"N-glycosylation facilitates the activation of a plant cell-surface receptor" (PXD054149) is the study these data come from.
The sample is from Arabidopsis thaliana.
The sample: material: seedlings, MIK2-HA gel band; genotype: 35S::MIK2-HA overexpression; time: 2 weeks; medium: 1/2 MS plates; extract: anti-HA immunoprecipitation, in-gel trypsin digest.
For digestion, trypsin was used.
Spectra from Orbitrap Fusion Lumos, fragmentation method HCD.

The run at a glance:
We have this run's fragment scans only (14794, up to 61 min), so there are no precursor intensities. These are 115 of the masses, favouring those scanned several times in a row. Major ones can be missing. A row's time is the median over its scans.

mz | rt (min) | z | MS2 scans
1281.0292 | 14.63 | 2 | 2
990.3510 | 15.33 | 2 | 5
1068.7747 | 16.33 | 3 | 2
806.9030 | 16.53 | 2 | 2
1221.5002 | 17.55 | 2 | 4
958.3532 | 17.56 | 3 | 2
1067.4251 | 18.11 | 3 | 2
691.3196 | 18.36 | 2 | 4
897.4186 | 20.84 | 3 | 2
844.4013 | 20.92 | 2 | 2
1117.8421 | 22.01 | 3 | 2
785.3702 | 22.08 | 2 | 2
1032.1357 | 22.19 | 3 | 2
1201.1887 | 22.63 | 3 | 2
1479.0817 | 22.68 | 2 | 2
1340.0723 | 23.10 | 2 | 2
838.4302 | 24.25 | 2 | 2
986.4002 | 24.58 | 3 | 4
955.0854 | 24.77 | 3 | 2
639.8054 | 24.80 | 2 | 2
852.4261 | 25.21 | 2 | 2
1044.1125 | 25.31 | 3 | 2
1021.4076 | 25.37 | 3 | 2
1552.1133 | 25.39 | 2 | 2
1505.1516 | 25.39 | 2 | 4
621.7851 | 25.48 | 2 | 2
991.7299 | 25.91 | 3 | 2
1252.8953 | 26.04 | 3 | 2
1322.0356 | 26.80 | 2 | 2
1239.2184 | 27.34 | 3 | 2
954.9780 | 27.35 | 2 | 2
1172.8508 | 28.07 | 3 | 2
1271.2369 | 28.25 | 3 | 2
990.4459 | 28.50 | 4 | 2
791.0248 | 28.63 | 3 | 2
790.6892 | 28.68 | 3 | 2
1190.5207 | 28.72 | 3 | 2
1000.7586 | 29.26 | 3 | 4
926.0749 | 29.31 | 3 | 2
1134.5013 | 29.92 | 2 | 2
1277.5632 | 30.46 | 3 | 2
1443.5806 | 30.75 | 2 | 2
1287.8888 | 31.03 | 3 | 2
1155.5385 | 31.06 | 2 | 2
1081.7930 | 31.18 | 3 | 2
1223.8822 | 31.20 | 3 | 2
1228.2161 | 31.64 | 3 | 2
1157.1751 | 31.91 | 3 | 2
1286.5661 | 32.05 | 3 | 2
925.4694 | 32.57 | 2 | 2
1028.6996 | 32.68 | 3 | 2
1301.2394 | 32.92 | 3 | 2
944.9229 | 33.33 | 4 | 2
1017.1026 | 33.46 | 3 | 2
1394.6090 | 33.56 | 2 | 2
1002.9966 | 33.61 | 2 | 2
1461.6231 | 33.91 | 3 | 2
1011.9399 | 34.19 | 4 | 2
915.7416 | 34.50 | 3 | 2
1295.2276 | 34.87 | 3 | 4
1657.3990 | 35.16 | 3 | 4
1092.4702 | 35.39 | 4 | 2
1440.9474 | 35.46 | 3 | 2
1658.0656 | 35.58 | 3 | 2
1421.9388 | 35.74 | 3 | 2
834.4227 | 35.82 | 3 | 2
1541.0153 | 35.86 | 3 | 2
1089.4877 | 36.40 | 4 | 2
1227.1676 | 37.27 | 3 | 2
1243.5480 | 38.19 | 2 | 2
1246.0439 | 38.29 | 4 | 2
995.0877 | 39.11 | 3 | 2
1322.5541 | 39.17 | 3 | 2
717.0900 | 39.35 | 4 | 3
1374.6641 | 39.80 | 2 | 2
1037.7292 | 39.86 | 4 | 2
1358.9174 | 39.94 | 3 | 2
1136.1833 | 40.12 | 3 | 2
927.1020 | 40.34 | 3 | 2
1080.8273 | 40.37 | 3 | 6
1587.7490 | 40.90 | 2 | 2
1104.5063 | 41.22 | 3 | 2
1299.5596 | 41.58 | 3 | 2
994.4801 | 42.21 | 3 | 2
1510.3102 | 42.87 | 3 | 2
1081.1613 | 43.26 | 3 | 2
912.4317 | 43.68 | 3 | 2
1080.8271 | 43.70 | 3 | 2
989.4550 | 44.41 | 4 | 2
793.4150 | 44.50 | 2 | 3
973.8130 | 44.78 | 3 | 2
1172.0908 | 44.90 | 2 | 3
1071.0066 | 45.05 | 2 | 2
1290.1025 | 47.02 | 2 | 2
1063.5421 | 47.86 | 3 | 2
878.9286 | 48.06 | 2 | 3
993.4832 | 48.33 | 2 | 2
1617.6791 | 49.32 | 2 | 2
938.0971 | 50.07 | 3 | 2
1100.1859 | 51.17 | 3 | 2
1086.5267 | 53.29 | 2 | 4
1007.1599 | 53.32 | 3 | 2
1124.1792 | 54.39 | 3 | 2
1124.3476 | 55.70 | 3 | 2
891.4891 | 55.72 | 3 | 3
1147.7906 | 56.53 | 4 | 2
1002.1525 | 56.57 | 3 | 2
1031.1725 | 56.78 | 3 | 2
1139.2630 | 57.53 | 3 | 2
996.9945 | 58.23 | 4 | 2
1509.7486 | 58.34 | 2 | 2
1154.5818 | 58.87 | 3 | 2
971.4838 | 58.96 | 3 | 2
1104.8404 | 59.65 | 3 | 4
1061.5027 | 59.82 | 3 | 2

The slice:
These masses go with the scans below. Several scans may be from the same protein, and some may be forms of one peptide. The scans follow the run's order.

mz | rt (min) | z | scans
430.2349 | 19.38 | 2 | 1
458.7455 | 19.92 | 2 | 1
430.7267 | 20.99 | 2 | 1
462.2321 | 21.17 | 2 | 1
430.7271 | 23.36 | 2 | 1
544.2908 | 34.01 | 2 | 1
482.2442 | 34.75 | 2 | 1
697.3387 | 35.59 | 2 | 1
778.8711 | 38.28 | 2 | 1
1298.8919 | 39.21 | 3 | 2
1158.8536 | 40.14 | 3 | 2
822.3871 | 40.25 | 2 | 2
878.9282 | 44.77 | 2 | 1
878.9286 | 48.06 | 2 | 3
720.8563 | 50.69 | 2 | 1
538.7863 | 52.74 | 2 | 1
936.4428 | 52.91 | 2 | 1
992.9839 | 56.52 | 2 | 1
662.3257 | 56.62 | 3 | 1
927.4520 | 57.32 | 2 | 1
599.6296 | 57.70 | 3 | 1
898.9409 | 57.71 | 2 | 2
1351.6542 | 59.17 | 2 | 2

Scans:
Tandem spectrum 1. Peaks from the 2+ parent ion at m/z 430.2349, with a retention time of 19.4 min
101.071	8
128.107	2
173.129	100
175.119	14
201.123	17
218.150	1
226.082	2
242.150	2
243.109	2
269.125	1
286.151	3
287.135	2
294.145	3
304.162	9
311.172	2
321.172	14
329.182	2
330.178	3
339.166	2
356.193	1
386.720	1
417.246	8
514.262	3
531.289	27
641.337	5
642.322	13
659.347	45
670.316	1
Fragment matches:
175.119: y1 +R
304.162: y2 +E
417.246: y3 +L
531.289: y4 +N
659.347: y5 +Q
330.178: y5++
386.720: y6++ +L
201.123: b2 +SL
329.182: b3 +Q
286.151: y2-H2O
287.135: y2-NH3
514.262: y4-NH3
641.337: y5-H2O
642.322: y5-NH3
321.172: y5-H2O++
311.172: b3-H2O
173.129: a2
242.150: internal LQ
243.109: internal QN
356.193: internal LQN
101.071: imm. Q
Possible peptides:
1. SLQNLER (very high)
Protein: MDIS1-interacting receptor like kinase 2 (MIK2, Q8VZG8)

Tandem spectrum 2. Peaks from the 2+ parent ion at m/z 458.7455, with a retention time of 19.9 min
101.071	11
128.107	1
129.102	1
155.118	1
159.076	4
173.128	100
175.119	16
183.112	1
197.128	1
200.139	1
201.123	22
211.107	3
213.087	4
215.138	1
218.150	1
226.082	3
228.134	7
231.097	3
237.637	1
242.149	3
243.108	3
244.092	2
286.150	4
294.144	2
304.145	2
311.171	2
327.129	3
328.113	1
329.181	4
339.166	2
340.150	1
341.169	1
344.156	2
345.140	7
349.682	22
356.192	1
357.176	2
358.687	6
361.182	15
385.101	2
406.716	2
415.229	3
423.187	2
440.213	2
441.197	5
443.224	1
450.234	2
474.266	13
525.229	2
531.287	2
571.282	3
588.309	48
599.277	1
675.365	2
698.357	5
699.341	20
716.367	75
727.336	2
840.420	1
Relative to scan 1, the neutral mass is about 57.02 Da heavier. The peaks in common include that scan's b2, b3 and y1. Shifted by that mass, divided by the ion's charge: that scan's y2 to 361.182, y3 to 474.266, y4 to 588.309, y5 to 716.367, y5++ to 358.687.
Fragment matches:
175.119: y1 +R
361.182: y2 +E[+57.0215]
474.266: y3 +L
588.309: y4 +N
716.367: y5 +Q
358.687: y5++
415.229: y6++ +L
201.123: b2 +SL
329.181: b3 +Q
443.224: b4 +N
344.156: y2-NH3
571.282: y4-NH3
698.357: y5-H2O
699.341: y5-NH3
349.682: y5-H2O++
406.716: y6-NH3++
183.112: b2-H2O
311.171: b3-H2O
173.128: a2
450.234: parent-NH3++
200.139: internal NL-CO
228.134: internal NL
242.149: internal LQ
243.108: internal QN
356.192: internal LQN
101.071: imm. Q
Possible peptides:
1. SLQNLE[+57.0215]R (high)
Protein: MDIS1-interacting receptor like kinase 2 (MIK2, Q8VZG8)

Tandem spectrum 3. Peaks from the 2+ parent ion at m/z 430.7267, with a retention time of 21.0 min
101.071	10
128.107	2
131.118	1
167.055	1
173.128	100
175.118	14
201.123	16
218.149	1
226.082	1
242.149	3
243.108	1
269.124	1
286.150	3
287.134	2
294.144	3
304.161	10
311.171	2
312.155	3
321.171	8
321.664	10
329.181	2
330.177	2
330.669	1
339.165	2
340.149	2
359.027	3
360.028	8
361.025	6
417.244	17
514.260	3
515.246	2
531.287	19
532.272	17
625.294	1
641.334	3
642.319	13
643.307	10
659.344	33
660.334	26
Against scan 1, the neutral mass is about 0.98 Da heavier. The peaks in common include scan 1's b2, b3, y1, y2 and y3. Moved by the same mass, divided by the ion's charge: that scan's y4 to 532.272, y5 to 660.334, y5++ to 330.669.
Fragment matches:
175.118: y1 +R
304.161: y2 +E
417.244: y3 +L
532.272: y4 +N[+0.9840]
660.334: y5 +Q
330.669: y5++
201.123: b2 +SL
329.181: b3 +Q
286.150: y2-H2O
287.134: y2-NH3
514.260: y4-H2O
515.246: y4-NH3
642.319: y5-H2O
643.307: y5-NH3
321.664: y5-H2O++
311.171: b3-H2O
312.155: b3-NH3
173.128: a2
242.149: internal LQ
101.071: imm. Q
Possible peptides:
1. SLQN[+0.9840]LER (very high)
Protein: MDIS1-interacting receptor like kinase 2 (MIK2, Q8VZG8)

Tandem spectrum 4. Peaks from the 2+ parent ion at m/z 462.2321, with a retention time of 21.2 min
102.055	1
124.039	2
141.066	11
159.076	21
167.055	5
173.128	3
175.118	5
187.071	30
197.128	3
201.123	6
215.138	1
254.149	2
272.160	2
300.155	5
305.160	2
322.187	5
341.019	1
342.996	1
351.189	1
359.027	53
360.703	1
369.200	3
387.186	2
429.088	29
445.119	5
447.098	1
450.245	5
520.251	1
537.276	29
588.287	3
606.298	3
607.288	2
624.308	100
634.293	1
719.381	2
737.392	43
Fragment matches:
175.118: y1 +R
322.187: y2 +F
450.245: y3 +Q
537.276: y4 +S
624.308: y5 +S
737.392: y6 +I
369.200: y6++
187.071: b2 +GE
300.155: b3 +I
387.186: b4 +S
305.160: y2-NH3
520.251: y4-NH3
606.298: y5-H2O
607.288: y5-NH3
719.381: y6-H2O
159.076: a2
272.160: a3
173.128: internal IS-CO
201.123: internal IS
102.055: imm. E
Possible peptides:
1. GEISSQFR (very high)
Protein: MDIS1-interacting receptor like kinase 2 (MIK2, Q8VZG8)

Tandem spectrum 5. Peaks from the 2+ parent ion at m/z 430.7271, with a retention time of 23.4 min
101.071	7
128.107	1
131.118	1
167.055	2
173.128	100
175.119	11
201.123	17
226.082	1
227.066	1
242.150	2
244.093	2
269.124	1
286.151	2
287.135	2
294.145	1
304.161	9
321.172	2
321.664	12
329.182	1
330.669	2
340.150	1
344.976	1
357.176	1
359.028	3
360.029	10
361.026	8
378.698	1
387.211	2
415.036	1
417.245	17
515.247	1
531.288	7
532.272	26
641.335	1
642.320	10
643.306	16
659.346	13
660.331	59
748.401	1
The same precursor as scan 3, but 2 min later. The peaks in common include scan 3's b2, b3, y1, y2, y3, y4, y5 and y5++.
Fragment matches:
175.119: y1 +R
304.161: y2 +E
417.245: y3 +L
532.272: y4 +N[+0.9840]
660.331: y5 +Q
330.669: y5++
387.211: y6++ +L
201.123: b2 +SL
329.182: b3 +Q
286.151: y2-H2O
287.135: y2-NH3
515.247: y4-NH3
642.320: y5-H2O
643.306: y5-NH3
321.664: y5-H2O++
378.698: y6-NH3++
173.128: a2
242.150: internal LQ
244.093: internal QN[+0.9840]
357.176: internal LQN[+0.9840]
101.071: imm. Q
Possible peptides:
1. SLQN[+0.9840]LER (very high)
Protein: MDIS1-interacting receptor like kinase 2 (MIK2, Q8VZG8)

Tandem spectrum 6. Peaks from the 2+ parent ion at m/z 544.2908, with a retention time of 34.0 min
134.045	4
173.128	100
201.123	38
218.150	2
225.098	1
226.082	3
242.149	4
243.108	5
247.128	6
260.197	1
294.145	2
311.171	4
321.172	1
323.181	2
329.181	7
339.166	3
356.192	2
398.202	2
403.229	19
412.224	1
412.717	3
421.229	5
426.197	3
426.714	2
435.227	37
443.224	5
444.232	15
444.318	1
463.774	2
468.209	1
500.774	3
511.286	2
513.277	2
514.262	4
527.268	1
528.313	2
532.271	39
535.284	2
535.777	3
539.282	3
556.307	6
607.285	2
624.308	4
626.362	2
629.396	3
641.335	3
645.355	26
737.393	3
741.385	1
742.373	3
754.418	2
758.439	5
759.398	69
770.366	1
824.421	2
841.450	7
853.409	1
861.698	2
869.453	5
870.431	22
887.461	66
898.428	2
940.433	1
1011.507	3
Compared with scan 2, this peptide measures about 171.09 Da heavier. The peaks in common include that scan's b2, b3 and b4. Moved by the same mass, divided by the ion's charge: scan 2's y2 to 532.271 (y4 here), y3 to 645.355 (y5 here), y4 to 759.398 (y6 here), y5 to 887.461 (y7 here), y5++ to 444.232 (y7++ here).
Fragment matches:
134.045: y1 +D
247.128: y2 +L
403.229: y3 +R
532.271: y4 +E
645.355: y5 +L
323.181: y5++
759.398: y6 +N
887.461: y7 +Q
444.232: y7++
500.774: y8++ +L
201.123: b2 +SL
329.181: b3 +Q
443.224: b4 +N
556.307: b5 +L
841.450: b7 +ER
421.229: b7++
514.262: y4-H2O
741.385: y6-H2O
742.373: y6-NH3
869.453: y7-H2O
870.431: y7-NH3
435.227: y7-H2O++
311.171: b3-H2O
426.197: b4-NH3
539.282: b5-NH3
824.421: b7-NH3
412.224: b7-H2O++
412.717: b7-NH3++
173.128: a2
528.313: a5
535.284: parent-H2O++
535.777: parent-NH3++
242.149: internal LQ
243.108: internal QN
356.192: internal LQN
513.277: internal NLER
Possible peptides:
1. SLQNLERLD (very high)
Protein: MDIS1-interacting receptor like kinase 2 (MIK2, Q8VZG8)

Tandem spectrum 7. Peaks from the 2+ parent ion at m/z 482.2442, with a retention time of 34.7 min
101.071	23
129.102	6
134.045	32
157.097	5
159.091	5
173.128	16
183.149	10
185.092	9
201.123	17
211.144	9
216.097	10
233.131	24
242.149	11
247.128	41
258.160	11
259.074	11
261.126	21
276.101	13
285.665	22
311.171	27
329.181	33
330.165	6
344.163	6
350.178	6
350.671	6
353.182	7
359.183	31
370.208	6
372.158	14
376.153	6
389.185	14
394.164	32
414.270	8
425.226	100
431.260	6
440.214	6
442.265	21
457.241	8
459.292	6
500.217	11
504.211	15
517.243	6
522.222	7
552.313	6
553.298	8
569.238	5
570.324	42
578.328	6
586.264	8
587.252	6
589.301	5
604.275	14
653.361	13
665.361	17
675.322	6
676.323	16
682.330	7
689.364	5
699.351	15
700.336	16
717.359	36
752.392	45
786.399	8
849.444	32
Fragment matches:
134.045: y1 +D
247.128: y2 +L
394.164: y3 +M[+15.9949]
522.222: y4 +Q
201.123: b2 +LS
329.181: b3 +Q
442.265: b4 +L
570.324: b5 +Q
717.359: b6 +M[+15.9949]
330.165: y3-CH4SO
376.153: y3-H2O
504.211: y4-H2O
786.399: y7-CH4SO
311.171: b3-H2O
552.313: b5-H2O
553.298: b5-NH3
653.361: b6-CH4SO
699.351: b6-H2O
700.336: b6-NH3
173.128: a2
414.270: a4
689.364: a6
370.208: internal QLQ
389.185: internal LQM[+15.9949]
457.241: internal SQLQ
517.243: internal QLQM[+15.9949]
101.071: imm. Q
Possible peptides:
1. LSQLQM[+15.9949]LD (very high)
Protein: MDIS1-interacting receptor like kinase 2 (MIK2, Q8VZG8)

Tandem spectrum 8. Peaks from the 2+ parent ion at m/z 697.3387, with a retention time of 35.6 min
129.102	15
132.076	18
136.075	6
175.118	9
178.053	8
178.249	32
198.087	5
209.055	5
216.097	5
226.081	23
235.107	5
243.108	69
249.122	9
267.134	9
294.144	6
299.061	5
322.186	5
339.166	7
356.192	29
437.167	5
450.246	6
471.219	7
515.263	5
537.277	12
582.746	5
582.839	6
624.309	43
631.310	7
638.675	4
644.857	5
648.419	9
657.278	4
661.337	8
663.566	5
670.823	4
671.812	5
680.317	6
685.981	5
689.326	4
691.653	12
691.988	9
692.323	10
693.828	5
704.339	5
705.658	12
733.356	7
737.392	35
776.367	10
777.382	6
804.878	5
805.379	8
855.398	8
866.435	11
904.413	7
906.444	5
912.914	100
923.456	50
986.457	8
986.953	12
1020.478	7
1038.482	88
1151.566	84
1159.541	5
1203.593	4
Against scan 4, this peptide measures about 470.21 Da heavier. Recurring here: scan 4's y1, y2, y3, y4, y5 and y6. Moved by the same mass: that scan's b2 to 657.278 (b6 here).
Fragment matches:
175.118: y1 +R
322.186: y2 +F
450.246: y3 +Q
537.277: y4 +S
624.309: y5 +S
737.392: y6 +I
866.435: y7 +E
923.456: y8 +G
1038.482: y9 +D
1151.566: y10 +L
243.108: b2 +NQ
356.192: b3 +L
471.219: b4 +D
657.278: b6 +GE
1020.478: y9-H2O
631.310: y11-H2O++
226.081: b2-NH3
339.166: b3-NH3
198.087: internal SQ-H2O
216.097: internal SQ
Possible peptides:
1. NQLDGEISSQFR (very high)
Protein: MDIS1-interacting receptor like kinase 2 (MIK2, Q8VZG8)

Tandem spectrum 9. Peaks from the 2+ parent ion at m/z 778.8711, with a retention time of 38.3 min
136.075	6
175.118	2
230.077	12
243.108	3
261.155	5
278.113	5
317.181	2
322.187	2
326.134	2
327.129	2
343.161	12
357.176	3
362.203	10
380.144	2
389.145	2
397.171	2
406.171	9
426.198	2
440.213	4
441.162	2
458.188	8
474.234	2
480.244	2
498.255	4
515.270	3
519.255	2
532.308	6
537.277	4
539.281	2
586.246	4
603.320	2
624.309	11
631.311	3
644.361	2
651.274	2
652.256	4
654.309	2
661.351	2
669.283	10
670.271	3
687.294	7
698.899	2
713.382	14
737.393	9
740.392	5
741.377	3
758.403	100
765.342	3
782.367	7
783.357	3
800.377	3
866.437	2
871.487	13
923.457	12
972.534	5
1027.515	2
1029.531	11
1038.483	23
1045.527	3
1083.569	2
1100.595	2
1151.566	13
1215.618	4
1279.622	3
Relative to scan 8, this peptide measures about 163.06 Da heavier. Shared peaks include scan 8's y2, y4, y5, y6, y7, y8, y9 and y10. Moved by the same mass: scan 8's b2 to 406.171 (b3 here), b3 to 519.255 (b4 here).
Fragment matches:
175.118: y1 +R
322.187: y2 +F
537.277: y4 +SQ
624.309: y5 +S
737.393: y6 +I
866.437: y7 +E
923.457: y8 +G
1038.483: y9 +D
1151.566: y10 +L
1279.622: y11 +Q
278.113: b2 +YN
406.171: b3 +Q
519.255: b4 +L
631.311: y11-H2O++
389.145: b3-NH3
357.176: internal QLD
136.075: imm. Y
Possible peptides:
1. YNQLDGEISSQFR (very high)
Protein: MDIS1-interacting receptor like kinase 2 (MIK2, Q8VZG8)

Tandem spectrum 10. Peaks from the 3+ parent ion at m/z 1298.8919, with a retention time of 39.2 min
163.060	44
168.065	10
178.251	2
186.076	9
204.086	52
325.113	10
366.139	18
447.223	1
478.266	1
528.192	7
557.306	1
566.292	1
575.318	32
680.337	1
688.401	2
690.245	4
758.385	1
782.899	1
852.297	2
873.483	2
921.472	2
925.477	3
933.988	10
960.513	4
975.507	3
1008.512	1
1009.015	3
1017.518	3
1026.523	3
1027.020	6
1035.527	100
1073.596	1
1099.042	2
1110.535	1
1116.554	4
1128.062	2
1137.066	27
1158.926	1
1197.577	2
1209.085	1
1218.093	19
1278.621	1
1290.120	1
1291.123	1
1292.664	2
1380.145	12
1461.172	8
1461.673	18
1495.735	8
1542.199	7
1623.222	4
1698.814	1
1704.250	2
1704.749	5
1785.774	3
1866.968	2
Fragment matches:
478.266: y4
575.318: y5 +P
688.401: y6 +I
873.483: y8 +GQ
960.513: y9 +S
1073.596: y10 +L
566.292: b5
680.337: b6 +N
1292.664: b12
557.306: y5-H2O
168.065: HexNAc-2H2O
186.076: HexNAc-H2O
204.086: HexNAc
366.139: HexHexNAc
528.192: Hex2HexNAc
758.385: Y2+++
933.988: Y0++
1035.527: Y1++
1137.066: Y2++
1218.093: Y3++
1380.145: Y5++
1866.968: Y0
Possible peptides:
1. LDLSHNN[+2026.6870]LSGQIPPSFK via the M+1 peak (high)
Protein: MDIS1-interacting receptor like kinase 2 (MIK2, Q8VZG8)

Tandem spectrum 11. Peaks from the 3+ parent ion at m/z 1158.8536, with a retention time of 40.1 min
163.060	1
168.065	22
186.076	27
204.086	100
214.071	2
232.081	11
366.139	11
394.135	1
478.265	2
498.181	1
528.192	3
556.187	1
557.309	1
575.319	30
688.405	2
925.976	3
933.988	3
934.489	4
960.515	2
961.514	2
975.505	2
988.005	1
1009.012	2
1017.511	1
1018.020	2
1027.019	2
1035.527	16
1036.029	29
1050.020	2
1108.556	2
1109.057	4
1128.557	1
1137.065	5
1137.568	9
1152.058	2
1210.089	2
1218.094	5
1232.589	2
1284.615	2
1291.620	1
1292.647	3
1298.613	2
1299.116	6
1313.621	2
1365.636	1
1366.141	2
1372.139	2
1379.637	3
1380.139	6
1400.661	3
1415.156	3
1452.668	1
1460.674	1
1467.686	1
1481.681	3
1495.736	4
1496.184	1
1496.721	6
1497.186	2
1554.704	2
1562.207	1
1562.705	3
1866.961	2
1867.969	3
Fragment matches:
478.265: y4
575.319: y5 +P
688.405: y6 +I
960.515: y9 +SGQ
1292.647: b12
557.309: y5-H2O
168.065: HexNAc-2H2O
186.076: HexNAc-H2O
204.086: HexNAc
366.139: HexHexNAc
528.192: Hex2HexNAc
933.988: Y0++
1035.527: Y1++
1108.556: Y1+Fuc++
1137.065: Y2++
1210.089: Y2+Fuc++
1218.094: Y3++
1299.116: Y4++
1380.139: Y5++
1866.961: Y0
934.489: Y0++ 13C
961.514: y9 13C
1036.029: Y1++ 13C
1109.057: Y1+Fuc++ 13C
1137.568: Y2++ 13C
1867.969: Y0 13C
Possible peptides:
1. LDLSHNN[+1606.5867]LSGQIPPSFK via the M+1 peak (high)
Protein: MDIS1-interacting receptor like kinase 2 (MIK2, Q8VZG8)

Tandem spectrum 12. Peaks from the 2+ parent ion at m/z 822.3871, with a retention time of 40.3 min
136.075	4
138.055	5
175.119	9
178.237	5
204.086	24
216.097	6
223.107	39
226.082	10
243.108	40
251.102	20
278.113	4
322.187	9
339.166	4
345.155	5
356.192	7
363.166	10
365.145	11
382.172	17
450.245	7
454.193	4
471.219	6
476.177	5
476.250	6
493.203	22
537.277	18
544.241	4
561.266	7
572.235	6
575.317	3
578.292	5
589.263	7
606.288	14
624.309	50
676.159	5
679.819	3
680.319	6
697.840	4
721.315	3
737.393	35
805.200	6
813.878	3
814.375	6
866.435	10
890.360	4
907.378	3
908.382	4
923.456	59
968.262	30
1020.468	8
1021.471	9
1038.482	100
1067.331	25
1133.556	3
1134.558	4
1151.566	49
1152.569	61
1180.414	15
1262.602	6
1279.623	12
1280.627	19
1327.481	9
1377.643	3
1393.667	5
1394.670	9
Compared with scan 9, the neutral mass is about 87.03 Da heavier. Recurring here: that scan's y4, y5, y6, y7, y8, y9, y10 and y11. Moved by the same mass: that scan's b2 to 365.145 (b3 here), b3 to 493.203 (b4 here), b4 to 606.288 (b5 here).
Fragment matches:
175.119: y1 +R
322.187: y2 +F
450.245: y3 +Q
537.277: y4 +S
624.309: y5 +S
737.393: y6 +I
866.435: y7 +E
923.456: y8 +G
1038.482: y9 +D
1151.566: y10 +L
1279.623: y11 +Q
1393.667: y12 +N
251.102: b2 +SY
365.145: b3 +N
493.203: b4 +Q
606.288: b5 +L
721.315: b6 +D
907.378: b8 +GE
1020.468: b9 +I
1133.556: y10-H2O
1262.602: y11-NH3
476.177: b4-NH3
589.263: b5-NH3
223.107: a2
578.292: a5
813.878: parent-NH3++
216.097: internal SQ
243.108: internal NQ
278.113: internal YN
345.155: internal SQF-H2O
356.192: internal NQL
363.166: internal SQF
471.219: internal NQLD
136.075: imm. Y
814.375: parent-NH3++ 13C
908.382: b8 13C
1021.471: b9 13C
1134.558: y10-H2O 13C
1152.569: y10 13C
1280.627: y11 13C
Possible peptides:
1. SYNQLDGEISSQFR (very high)
Protein: MDIS1-interacting receptor like kinase 2 (MIK2, Q8VZG8)

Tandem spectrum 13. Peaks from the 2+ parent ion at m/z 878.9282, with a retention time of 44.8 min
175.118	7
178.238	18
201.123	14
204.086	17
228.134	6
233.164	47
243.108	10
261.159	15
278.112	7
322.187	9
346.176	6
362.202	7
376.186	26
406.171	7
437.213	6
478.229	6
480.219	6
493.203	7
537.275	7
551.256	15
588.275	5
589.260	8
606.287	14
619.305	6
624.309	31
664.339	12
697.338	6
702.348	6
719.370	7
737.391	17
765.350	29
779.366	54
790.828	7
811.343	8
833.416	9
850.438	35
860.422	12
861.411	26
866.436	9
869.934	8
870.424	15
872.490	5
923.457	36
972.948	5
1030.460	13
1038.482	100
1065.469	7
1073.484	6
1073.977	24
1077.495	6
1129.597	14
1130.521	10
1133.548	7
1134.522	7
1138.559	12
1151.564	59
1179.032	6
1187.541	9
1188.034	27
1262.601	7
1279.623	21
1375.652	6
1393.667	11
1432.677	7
Relative to scan 12, this peptide measures about 113.08 Da heavier. Shared peaks include that scan's y5, y6, y7, y8, y9, y10, y11 and y12. Shifted by that mass: scan 12's b3 to 478.229 (b4 here), b4 to 606.287 (b5 here), b5 to 719.370 (b6 here), b9 to 1133.548 (b10 here).
Fragment matches:
175.118: y1 +R
322.187: y2 +F
537.275: y4 +SQ
624.309: y5 +S
737.391: y6 +I
866.436: y7 +E
923.457: y8 +G
1038.482: y9 +D
1151.564: y10 +L
1279.623: y11 +Q
1393.667: y12 +N
697.338: y12++
201.123: b2 +LS
478.229: b4 +YN
606.287: b5 +Q
719.370: b6 +L
1133.548: b10
1262.601: y11-NH3
1375.652: y12-H2O
346.176: b3-H2O
588.275: b5-H2O
589.260: b5-NH3
702.348: b6-NH3
243.108: internal NQ
278.112: internal YN
406.171: internal YNQ
493.203: internal SYNQ
Possible peptides:
1. LSYNQLDGEISSQFR (very high)
Protein: MDIS1-interacting receptor like kinase 2 (MIK2, Q8VZG8)

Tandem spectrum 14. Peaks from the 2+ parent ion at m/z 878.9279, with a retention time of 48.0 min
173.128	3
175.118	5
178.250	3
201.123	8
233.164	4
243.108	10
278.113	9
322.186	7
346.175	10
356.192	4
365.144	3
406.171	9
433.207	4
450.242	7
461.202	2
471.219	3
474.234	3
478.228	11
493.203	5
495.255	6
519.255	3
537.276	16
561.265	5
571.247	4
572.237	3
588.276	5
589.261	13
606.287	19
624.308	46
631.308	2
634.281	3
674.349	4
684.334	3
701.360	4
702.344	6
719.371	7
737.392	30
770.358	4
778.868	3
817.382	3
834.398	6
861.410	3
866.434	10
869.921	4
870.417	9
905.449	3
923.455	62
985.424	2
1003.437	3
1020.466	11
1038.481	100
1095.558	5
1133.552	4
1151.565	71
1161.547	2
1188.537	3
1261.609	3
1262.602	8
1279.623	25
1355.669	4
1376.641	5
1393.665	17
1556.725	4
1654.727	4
The same precursor as scan 13, but 3 min later. The peaks in common include that scan's y5, y6, y7, y8, y9, y10, y11 and y12.
Fragment matches:
175.118: y1 +R
322.186: y2 +F
450.242: y3 +Q
537.276: y4 +S
624.308: y5 +S
737.392: y6 +I
866.434: y7 +E
923.455: y8 +G
1038.481: y9 +D
1151.565: y10 +L
1279.623: y11 +Q
1393.665: y12 +N
1556.725: y13 +Y
778.868: y13++
201.123: b2 +LS
478.228: b4 +YN
606.287: b5 +Q
719.371: b6 +L
834.398: b7 +D
1020.466: b9 +GE
1133.552: b10 +I
905.449: y8-H2O
1261.609: y11-H2O
1262.602: y11-NH3
631.308: y11-H2O++
1376.641: y12-NH3
770.358: y13-NH3++
346.175: b3-H2O
461.202: b4-NH3
588.276: b5-H2O
589.261: b5-NH3
701.360: b6-H2O
702.344: b6-NH3
1003.437: b9-NH3
173.128: a2
869.921: parent-H2O++
870.417: parent-NH3++
243.108: internal NQ
278.113: internal YN
356.192: internal NQL
365.144: internal SYN
406.171: internal YNQ
471.219: internal NQLD
493.203: internal SYNQ
519.255: internal YNQL
Possible peptides:
1. LSYNQLDGEISSQFR (very high)
Protein: MDIS1-interacting receptor like kinase 2 (MIK2, Q8VZG8)

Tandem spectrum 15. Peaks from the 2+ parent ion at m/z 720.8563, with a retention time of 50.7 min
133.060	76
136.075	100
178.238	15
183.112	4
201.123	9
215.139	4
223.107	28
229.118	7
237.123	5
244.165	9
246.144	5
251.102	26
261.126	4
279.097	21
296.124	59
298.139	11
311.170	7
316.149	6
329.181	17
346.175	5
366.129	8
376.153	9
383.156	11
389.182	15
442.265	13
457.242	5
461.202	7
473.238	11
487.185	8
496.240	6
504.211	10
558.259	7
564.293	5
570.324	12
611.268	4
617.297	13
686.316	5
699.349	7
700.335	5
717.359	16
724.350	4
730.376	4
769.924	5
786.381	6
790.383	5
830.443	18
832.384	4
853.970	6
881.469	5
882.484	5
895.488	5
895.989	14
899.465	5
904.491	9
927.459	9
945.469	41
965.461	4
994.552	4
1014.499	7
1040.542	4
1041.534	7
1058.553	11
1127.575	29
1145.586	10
Compared with scan 7, the neutral mass is about 477.22 Da heavier. Recurring here: that scan's b2, b3, b4, b5 and b6. Moved by the same mass: scan 7's y1 to 611.268 (y5 here), y2 to 724.350 (y6 here).
Fragment matches:
133.060: y1 +N
296.124: y2 +Y
383.156: y3 +S
496.240: y4 +L
611.268: y5 +D
724.350: y6 +L
201.123: b2 +LS
329.181: b3 +Q
442.265: b4 +L
570.324: b5 +Q
717.359: b6 +M[+15.9949]
830.443: b7 +L
945.469: b8 +D
1058.553: b9 +L
1145.586: b10 +S
279.097: y2-NH3
366.129: y3-NH3
183.112: b2-H2O
311.170: b3-H2O
699.349: b6-H2O
700.335: b6-NH3
881.469: b8-CH4SO
927.459: b8-H2O
994.552: b9-CH4SO
1040.542: b9-H2O
1041.534: b9-NH3
1127.575: b10-H2O
223.107: internal SY-CO
229.118: internal LD
251.102: internal SY
261.126: internal M[+15.9949]L
298.139: internal DLS-H2O
316.149: internal DLS
376.153: internal M[+15.9949]LD
389.182: internal LQM[+15.9949]
457.242: internal SQLQ
504.211: internal QM[+15.9949]LD
136.075: imm. Y
Possible peptides:
1. LSQLQM[+15.9949]LDLSYN (very high)
Protein: MDIS1-interacting receptor like kinase 2 (MIK2, Q8VZG8)

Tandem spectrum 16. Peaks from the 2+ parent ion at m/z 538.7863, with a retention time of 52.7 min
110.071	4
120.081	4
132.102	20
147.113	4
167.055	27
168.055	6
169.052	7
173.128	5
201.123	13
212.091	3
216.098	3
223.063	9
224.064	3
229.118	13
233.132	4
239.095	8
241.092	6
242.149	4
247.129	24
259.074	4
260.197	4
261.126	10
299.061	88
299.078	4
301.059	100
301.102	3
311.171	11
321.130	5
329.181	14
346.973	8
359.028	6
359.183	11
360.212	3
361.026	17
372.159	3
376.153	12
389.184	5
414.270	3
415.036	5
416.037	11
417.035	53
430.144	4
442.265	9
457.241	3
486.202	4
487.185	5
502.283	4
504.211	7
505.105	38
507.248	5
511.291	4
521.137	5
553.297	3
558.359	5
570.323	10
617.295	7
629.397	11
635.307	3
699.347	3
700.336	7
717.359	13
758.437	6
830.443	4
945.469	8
Compared with scan 7, this peptide measures about 113.08 Da heavier. Shared peaks include that scan's b2, b3, b4, b5 and b6. Shifted by that mass: that scan's y1 to 247.129 (y2 here), y2 to 360.212 (y3 here), y3 to 507.248 (y4 here), y4 to 635.307 (y5 here).
Fragment matches:
132.102: y1 +L
247.129: y2 +D
360.212: y3 +L
507.248: y4 +M[+15.9949]
635.307: y5 +Q
201.123: b2 +LS
329.181: b3 +Q
442.265: b4 +L
570.323: b5 +Q
717.359: b6 +M[+15.9949]
830.443: b7 +L
945.469: b8 +D
229.118: y2-H2O
617.295: y5-H2O
311.171: b3-H2O
553.297: b5-NH3
699.347: b6-H2O
700.336: b6-NH3
173.128: a2
414.270: a4
376.153: internal M[+15.9949]LD
389.184: internal LQM[+15.9949]
457.241: internal SQLQ
504.211: internal QM[+15.9949]LD
Possible peptides:
1. LSQLQM[+15.9949]LDL (very high)
Protein: MDIS1-interacting receptor like kinase 2 (MIK2, Q8VZG8)

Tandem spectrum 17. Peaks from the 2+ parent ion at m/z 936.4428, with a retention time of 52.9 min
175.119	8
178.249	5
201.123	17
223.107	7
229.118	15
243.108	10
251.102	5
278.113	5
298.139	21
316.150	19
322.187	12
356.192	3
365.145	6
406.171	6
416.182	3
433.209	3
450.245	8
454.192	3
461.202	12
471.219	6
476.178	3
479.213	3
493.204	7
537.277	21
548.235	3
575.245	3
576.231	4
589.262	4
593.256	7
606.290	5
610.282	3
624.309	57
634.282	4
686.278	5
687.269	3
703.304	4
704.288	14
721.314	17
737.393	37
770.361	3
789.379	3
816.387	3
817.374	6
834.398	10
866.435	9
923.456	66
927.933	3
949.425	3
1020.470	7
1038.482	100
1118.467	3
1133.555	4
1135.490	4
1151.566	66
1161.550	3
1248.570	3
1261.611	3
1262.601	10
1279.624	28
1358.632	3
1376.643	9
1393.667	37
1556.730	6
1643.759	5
Relative to scan 13, the neutral mass is about 115.03 Da heavier. Recurring here: that scan's y5, y6, y7, y8, y9, y10, y11 and y12. Moved by the same mass: that scan's b2 to 316.150 (b3 here), b4 to 593.256 (b5 here), b5 to 721.314 (b6 here), b6 to 834.398 (b7 here), b10 to 1248.570 (b11 here).
Fragment matches:
175.119: y1 +R
322.187: y2 +F
450.245: y3 +Q
537.277: y4 +S
624.309: y5 +S
737.393: y6 +I
866.435: y7 +E
923.456: y8 +G
1038.482: y9 +D
1151.566: y10 +L
1279.624: y11 +Q
1393.667: y12 +N
1556.730: y13 +Y
1643.759: y14 +S
229.118: b2 +DL
316.150: b3 +S
479.213: b4 +Y
593.256: b5 +N
721.314: b6 +Q
834.398: b7 +L
949.425: b8 +D
1135.490: b10 +GE
1248.570: b11 +I
1020.470: y9-H2O
1133.555: y10-H2O
1261.611: y11-H2O
1262.601: y11-NH3
1376.643: y12-NH3
770.361: y13-NH3++
298.139: b3-H2O
461.202: b4-H2O
575.245: b5-H2O
576.231: b5-NH3
703.304: b6-H2O
704.288: b6-NH3
816.387: b7-H2O
817.374: b7-NH3
1118.467: b10-NH3
201.123: a2
927.933: parent-NH3++
223.107: internal SY-CO
243.108: internal NQ
251.102: internal SY
278.113: internal YN
356.192: internal NQL
365.145: internal SYN
406.171: internal YNQ
471.219: internal NQLD
493.204: internal SYNQ
Possible peptides:
1. DLSYNQLDGEISSQFR (very high)
Protein: MDIS1-interacting receptor like kinase 2 (MIK2, Q8VZG8)

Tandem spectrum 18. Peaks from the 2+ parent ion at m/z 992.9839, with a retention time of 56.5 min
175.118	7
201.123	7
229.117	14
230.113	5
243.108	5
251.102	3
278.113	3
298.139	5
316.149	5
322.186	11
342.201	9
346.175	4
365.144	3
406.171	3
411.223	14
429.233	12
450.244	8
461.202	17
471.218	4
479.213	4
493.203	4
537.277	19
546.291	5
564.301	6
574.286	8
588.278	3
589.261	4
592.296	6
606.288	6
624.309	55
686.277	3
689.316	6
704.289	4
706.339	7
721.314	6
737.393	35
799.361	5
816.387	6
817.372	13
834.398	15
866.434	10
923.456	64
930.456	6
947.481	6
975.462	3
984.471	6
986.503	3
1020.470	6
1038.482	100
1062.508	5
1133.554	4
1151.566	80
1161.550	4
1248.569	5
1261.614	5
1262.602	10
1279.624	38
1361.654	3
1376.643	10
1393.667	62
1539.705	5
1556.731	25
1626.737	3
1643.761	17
Relative to scan 17, this peptide measures about 113.08 Da heavier. Recurring here: scan 17's y7, y8, y9, y10, y11, y12, y13 and y14. Shifted by that mass: scan 17's b2 to 342.201 (b3 here), b3 to 429.233 (b4 here), b4 to 592.296 (b5 here), b5 to 706.339 (b6 here), b6 to 834.398 (b7 here).
Fragment matches:
175.118: y1 +R
322.186: y2 +F
450.244: y3 +Q
537.277: y4 +S
624.309: y5 +S
737.393: y6 +I
866.434: y7 +E
923.456: y8 +G
1038.482: y9 +D
1151.566: y10 +L
1279.624: y11 +Q
1393.667: y12 +N
1556.731: y13 +Y
1643.761: y14 +S
229.117: b2 +LD
342.201: b3 +L
429.233: b4 +S
592.296: b5 +Y
706.339: b6 +N
834.398: b7 +Q
947.481: b8 +L
1062.508: b9 +D
1248.569: b11 +GE
1361.654: b12 +I
1020.470: y9-H2O
1133.554: y10-H2O
1261.614: y11-H2O
1262.602: y11-NH3
1376.643: y12-NH3
1539.705: y13-NH3
1626.737: y14-NH3
411.223: b4-H2O
574.286: b5-H2O
689.316: b6-NH3
816.387: b7-H2O
817.372: b7-NH3
930.456: b8-NH3
201.123: a2
564.301: a5
984.471: parent-NH3++
243.108: internal NQ
251.102: internal SY
278.113: internal YN
298.139: internal DLS-H2O
316.149: internal DLS
365.144: internal SYN
406.171: internal YNQ
471.218: internal NQLD
479.213: internal DLSY
493.203: internal SYNQ
Possible peptides:
1. LDLSYNQLDGEISSQFR (very high)
Protein: MDIS1-interacting receptor like kinase 2 (MIK2, Q8VZG8)

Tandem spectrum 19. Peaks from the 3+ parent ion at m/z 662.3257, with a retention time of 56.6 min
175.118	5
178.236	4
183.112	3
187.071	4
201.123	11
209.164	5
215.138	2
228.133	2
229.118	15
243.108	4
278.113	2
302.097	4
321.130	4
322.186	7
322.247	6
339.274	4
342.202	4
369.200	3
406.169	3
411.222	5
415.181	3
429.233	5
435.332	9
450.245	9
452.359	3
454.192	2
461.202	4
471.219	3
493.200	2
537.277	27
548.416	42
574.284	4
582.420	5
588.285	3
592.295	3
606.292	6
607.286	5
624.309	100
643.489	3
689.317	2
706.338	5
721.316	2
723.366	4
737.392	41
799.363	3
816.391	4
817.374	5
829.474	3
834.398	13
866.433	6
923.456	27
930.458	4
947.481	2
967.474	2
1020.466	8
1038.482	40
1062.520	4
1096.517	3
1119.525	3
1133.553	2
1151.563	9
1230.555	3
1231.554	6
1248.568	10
The same neutral mass as scan 18, in a different charge state and at about the same time. Recurring here: that scan's y3, y4, y5, y6, y7, y8, y9 and y10.
Fragment matches:
175.118: y1 +R
322.186: y2 +F
450.245: y3 +Q
537.277: y4 +S
624.309: y5 +S
737.392: y6 +I
369.200: y6++
866.433: y7 +E
923.456: y8 +G
1038.482: y9 +D
1151.563: y10 +L
229.118: b2 +LD
342.202: b3 +L
429.233: b4 +S
592.295: b5 +Y
706.338: b6 +N
834.398: b7 +Q
947.481: b8 +L
1119.525: b10 +DG
1248.568: b11 +E
606.292: y5-H2O
607.286: y5-NH3
1020.466: y9-H2O
1133.553: y10-H2O
411.222: b4-H2O
574.284: b5-H2O
689.317: b6-NH3
816.391: b7-H2O
817.374: b7-NH3
930.458: b8-NH3
1230.555: b11-H2O
1231.554: b11-NH3
201.123: a2
187.071: internal GE
243.108: internal NQ
278.113: internal YN
302.097: internal DGE
406.169: internal YNQ
415.181: internal LDGE
471.219: internal NQLD
493.200: internal SYNQ
Possible peptides:
1. LDLSYNQLDGEISSQFR (very high)
Protein: MDIS1-interacting receptor like kinase 2 (MIK2, Q8VZG8)

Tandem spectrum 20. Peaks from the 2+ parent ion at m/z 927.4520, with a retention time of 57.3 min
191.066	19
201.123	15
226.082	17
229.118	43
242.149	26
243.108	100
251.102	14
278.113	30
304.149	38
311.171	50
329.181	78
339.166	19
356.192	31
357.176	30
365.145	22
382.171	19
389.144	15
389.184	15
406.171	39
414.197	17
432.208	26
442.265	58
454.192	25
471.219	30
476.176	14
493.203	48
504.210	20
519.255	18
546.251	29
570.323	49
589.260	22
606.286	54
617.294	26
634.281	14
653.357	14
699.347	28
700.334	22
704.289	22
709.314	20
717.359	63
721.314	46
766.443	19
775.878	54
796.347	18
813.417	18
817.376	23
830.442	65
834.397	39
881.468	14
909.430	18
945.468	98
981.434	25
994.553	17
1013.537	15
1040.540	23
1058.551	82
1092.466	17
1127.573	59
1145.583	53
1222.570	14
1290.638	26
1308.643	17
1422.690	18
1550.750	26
Relative to scan 15, this peptide measures about 413.19 Da heavier. Recurring here: that scan's b3, b4, b5, b6, b7, b8, b9 and b10. Shifted by that mass: that scan's y1 to 546.251 (y5 here), y2 to 709.314 (y6 here), y3 to 796.347 (y7 here), y4 to 909.430 (y8 here).
Fragment matches:
191.066: y2 +DG
304.149: y3 +L
432.208: y4 +Q
546.251: y5 +N
709.314: y6 +Y
796.347: y7 +S
909.430: y8 +L
201.123: b2 +LS
329.181: b3 +Q
442.265: b4 +L
570.323: b5 +Q
717.359: b6 +M[+15.9949]
830.442: b7 +L
945.468: b8 +D
1058.551: b9 +L
1145.583: b10 +S
1308.643: b11 +Y
1422.690: b12 +N
1550.750: b13 +Q
414.197: y4-H2O
311.171: b3-H2O
653.357: b6-CH4SO
699.347: b6-H2O
700.334: b6-NH3
766.443: b7-CH4SO
813.417: b7-NH3
881.468: b8-CH4SO
994.553: b9-CH4SO
1040.540: b9-H2O
1127.573: b10-H2O
1290.638: b11-H2O
229.118: internal LD
242.149: internal QL
243.108: internal NQ
251.102: internal SY
278.113: internal YN
356.192: internal NQL
357.176: internal QLD
365.145: internal SYN
389.184: internal LQM[+15.9949]
406.171: internal YNQ
471.219: internal NQLD
493.203: internal SYNQ
504.210: internal QM[+15.9949]LD
519.255: internal YNQL
Possible peptides:
1. LSQLQM[+15.9949]LDLSYNQLDG (very high)
Protein: MDIS1-interacting receptor like kinase 2 (MIK2, Q8VZG8)

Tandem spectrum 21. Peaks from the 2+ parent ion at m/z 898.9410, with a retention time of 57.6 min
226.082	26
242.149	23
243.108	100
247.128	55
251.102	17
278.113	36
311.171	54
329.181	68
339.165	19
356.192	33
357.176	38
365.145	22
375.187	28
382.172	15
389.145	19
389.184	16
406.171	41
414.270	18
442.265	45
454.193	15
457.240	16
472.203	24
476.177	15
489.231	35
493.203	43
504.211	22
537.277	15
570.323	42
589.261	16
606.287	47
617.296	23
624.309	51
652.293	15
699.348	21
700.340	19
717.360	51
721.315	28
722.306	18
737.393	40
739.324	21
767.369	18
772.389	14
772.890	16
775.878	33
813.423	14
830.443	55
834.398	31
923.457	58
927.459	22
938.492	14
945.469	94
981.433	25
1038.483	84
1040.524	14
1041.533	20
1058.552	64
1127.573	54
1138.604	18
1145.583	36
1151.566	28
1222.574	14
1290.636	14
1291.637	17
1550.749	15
Relative to scan 20, the neutral mass is about 57.02 Da lighter. Recurring here: that scan's b4, b5, b6, b7, b8, b9, b10 and b13. Shifted by that mass: that scan's y3 to 247.128 (y2 here), y4 to 375.187 (y3 here), y5 to 489.231 (y4 here), y6 to 652.293 (y5 here), y7 to 739.324 (y6 here).
Fragment matches:
247.128: y2 +LD
375.187: y3 +Q
489.231: y4 +N
652.293: y5 +Y
739.324: y6 +S
329.181: b3 +LSQ
442.265: b4 +L
570.323: b5 +Q
717.360: b6 +M[+15.9949]
830.443: b7 +L
945.469: b8 +D
1058.552: b9 +L
1145.583: b10 +S
1550.749: b13 +YNQ
357.176: y3-H2O
472.203: y4-NH3
721.315: y6-H2O
834.398: y7-H2O
311.171: b3-H2O
699.348: b6-H2O
813.423: b7-NH3
927.459: b8-H2O
1041.533: b9-NH3
1127.573: b10-H2O
1290.636: b11-H2O
414.270: a4
242.149: internal QL
243.108: internal NQ
251.102: internal SY
278.113: internal YN
356.192: internal NQL
365.145: internal SYN
389.184: internal LQM[+15.9949]
406.171: internal YNQ
457.240: internal SQLQ
493.203: internal SYNQ
504.211: internal QM[+15.9949]LD
1291.637: b11-H2O 13C
Possible peptides:
1. LSQLQM[+15.9949]LDLSYNQLD (very high)
Protein: MDIS1-interacting receptor like kinase 2 (MIK2, Q8VZG8)

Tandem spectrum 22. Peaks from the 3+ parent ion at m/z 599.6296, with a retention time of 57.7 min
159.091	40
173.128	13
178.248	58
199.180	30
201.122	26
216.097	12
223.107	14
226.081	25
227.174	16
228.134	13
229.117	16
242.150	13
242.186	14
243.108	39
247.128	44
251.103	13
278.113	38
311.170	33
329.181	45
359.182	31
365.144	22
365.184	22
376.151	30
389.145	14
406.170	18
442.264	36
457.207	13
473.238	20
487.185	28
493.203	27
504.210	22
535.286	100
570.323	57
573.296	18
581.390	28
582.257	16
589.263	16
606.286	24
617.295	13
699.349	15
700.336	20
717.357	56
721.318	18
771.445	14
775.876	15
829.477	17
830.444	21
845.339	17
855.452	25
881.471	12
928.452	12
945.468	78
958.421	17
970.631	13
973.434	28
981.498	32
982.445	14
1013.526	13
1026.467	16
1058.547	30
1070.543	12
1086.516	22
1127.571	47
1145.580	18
Same neutral mass as scan 21, in a different charge state and at about the same time. Recurring here: that scan's b4, b5, b6, b7, b8, b9, b10 and y2.
Fragment matches:
247.128: y2 +LD
201.122: b2 +LS
329.181: b3 +Q
442.264: b4 +L
570.323: b5 +Q
717.357: b6 +M[+15.9949]
830.444: b7 +L
945.468: b8 +D
1058.547: b9 +L
1145.580: b10 +S
229.117: y2-H2O
721.318: y6-H2O
311.170: b3-H2O
699.349: b6-H2O
700.336: b6-NH3
881.471: b8-CH4SO
1127.571: b10-H2O
173.128: a2
365.144: internal SYN
376.151: internal M[+15.9949]LD
406.170: internal YNQ
493.203: internal SYNQ
504.210: internal QM[+15.9949]LD
Possible peptides:
1. LSQLQM[+15.9949]LDLSYNQLD (very high)
Protein: MDIS1-interacting receptor like kinase 2 (MIK2, Q8VZG8)

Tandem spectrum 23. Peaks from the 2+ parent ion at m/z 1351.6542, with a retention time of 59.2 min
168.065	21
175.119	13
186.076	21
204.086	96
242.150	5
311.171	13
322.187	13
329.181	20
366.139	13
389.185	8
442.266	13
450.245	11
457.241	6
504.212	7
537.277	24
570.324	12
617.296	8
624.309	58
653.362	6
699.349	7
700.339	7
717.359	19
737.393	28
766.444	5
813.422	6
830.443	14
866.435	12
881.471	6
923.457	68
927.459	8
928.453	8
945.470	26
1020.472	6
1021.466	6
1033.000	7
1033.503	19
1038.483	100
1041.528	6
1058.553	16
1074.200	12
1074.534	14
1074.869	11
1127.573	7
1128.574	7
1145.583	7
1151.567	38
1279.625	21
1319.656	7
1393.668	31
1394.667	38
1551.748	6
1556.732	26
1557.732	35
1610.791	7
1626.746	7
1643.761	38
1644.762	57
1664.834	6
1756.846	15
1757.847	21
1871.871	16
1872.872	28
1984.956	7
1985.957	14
Fragment matches:
175.119: y1 +R
322.187: y2 +F
450.245: y3 +Q
537.277: y4 +S
624.309: y5 +S
737.393: y6 +I
866.435: y7 +E
923.457: y8 +G
1038.483: y9 +D
1151.567: y10 +L
1279.625: y11 +Q
1393.668: y12 +N
1556.732: y13 +Y
1643.761: y14 +S
1756.846: y15 +L
1871.871: y16 +D
1984.956: y17 +L
329.181: b3 +LSQ
442.266: b4 +L
570.324: b5 +Q
717.359: b6 +M[+15.9949]
830.443: b7 +L
945.470: b8 +D
1058.553: b9 +L
1145.583: b10 +S
1020.472: y9-H2O
1021.466: y9-NH3
1626.746: y14-NH3
311.171: b3-H2O
653.362: b6-CH4SO
699.349: b6-H2O
700.339: b6-NH3
766.444: b7-CH4SO
813.422: b7-NH3
881.471: b8-CH4SO
927.459: b8-H2O
1041.528: b9-NH3
1127.573: b10-H2O
242.150: internal QL
389.185: internal LQM[+15.9949]
457.241: internal SQLQ
504.212: internal QM[+15.9949]LD
1128.574: b10-H2O 13C
1394.667: y12 13C
1557.732: y13 13C
1644.762: y14 13C
1757.847: y15 13C
1872.872: y16 13C
1985.957: y17 13C
Possible peptides:
1. LSQLQM[+15.9949]LDLSYNQLDGEISSQFR via the M+1 peak (moderate)
2. LSQLQM[+15.9949]LDLSYN[+0.9840]QLDGEISSQFR (very low)
The 1 Da shift has two readings: isotope or deamidation.
Protein: MDIS1-interacting receptor like kinase 2 (MIK2, Q8VZG8)

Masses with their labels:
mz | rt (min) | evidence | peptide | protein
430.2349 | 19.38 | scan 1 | SLQNLER | MIK2
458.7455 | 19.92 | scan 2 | SLQNLE[+57.0215]R | MIK2
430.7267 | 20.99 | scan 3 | SLQN[+0.9840]LER | MIK2
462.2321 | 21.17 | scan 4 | GEISSQFR | MIK2
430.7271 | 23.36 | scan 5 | SLQN[+0.9840]LER | MIK2
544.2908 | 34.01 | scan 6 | SLQNLERLD | MIK2
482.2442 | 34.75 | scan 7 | LSQLQM[+15.9949]LD | MIK2
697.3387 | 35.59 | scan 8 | NQLDGEISSQFR | MIK2
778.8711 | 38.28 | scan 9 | YNQLDGEISSQFR | MIK2
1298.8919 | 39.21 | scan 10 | LDLSHNN[+2026.6870]LSGQIPPSFK via the M+1 peak | MIK2
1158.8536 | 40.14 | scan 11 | LDLSHNN[+1606.5867]LSGQIPPSFK via the M+1 peak | MIK2
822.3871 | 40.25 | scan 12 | SYNQLDGEISSQFR | MIK2
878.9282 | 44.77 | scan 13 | LSYNQLDGEISSQFR | MIK2
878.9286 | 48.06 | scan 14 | LSYNQLDGEISSQFR | MIK2
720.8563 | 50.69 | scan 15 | LSQLQM[+15.9949]LDLSYN | MIK2
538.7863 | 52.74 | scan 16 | LSQLQM[+15.9949]LDL | MIK2
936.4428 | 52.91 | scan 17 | DLSYNQLDGEISSQFR | MIK2
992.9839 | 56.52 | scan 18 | LDLSYNQLDGEISSQFR | MIK2
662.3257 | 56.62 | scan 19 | LDLSYNQLDGEISSQFR | MIK2
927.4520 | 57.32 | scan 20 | LSQLQM[+15.9949]LDLSYNQLDG | MIK2
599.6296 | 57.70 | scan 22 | LSQLQM[+15.9949]LDLSYNQLD | MIK2
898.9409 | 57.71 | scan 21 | LSQLQM[+15.9949]LDLSYNQLD | MIK2
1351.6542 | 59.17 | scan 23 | LSQLQM[+15.9949]LDLSYNQLDGEISSQFR via the M+1 peak (uncertain) | MIK2

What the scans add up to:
- Scans 1, 2, 3, 4, 5, 6, 7, 8, 9, 10, 11, 12, 13, 14, 15, 16, 17, 18, 19, 20, 21, 22 and 23: 16 peptides of MDIS1-interacting receptor like kinase 2 (MIK2, Q8VZG8). These scans cover residues 597-643 of its 1045 residues.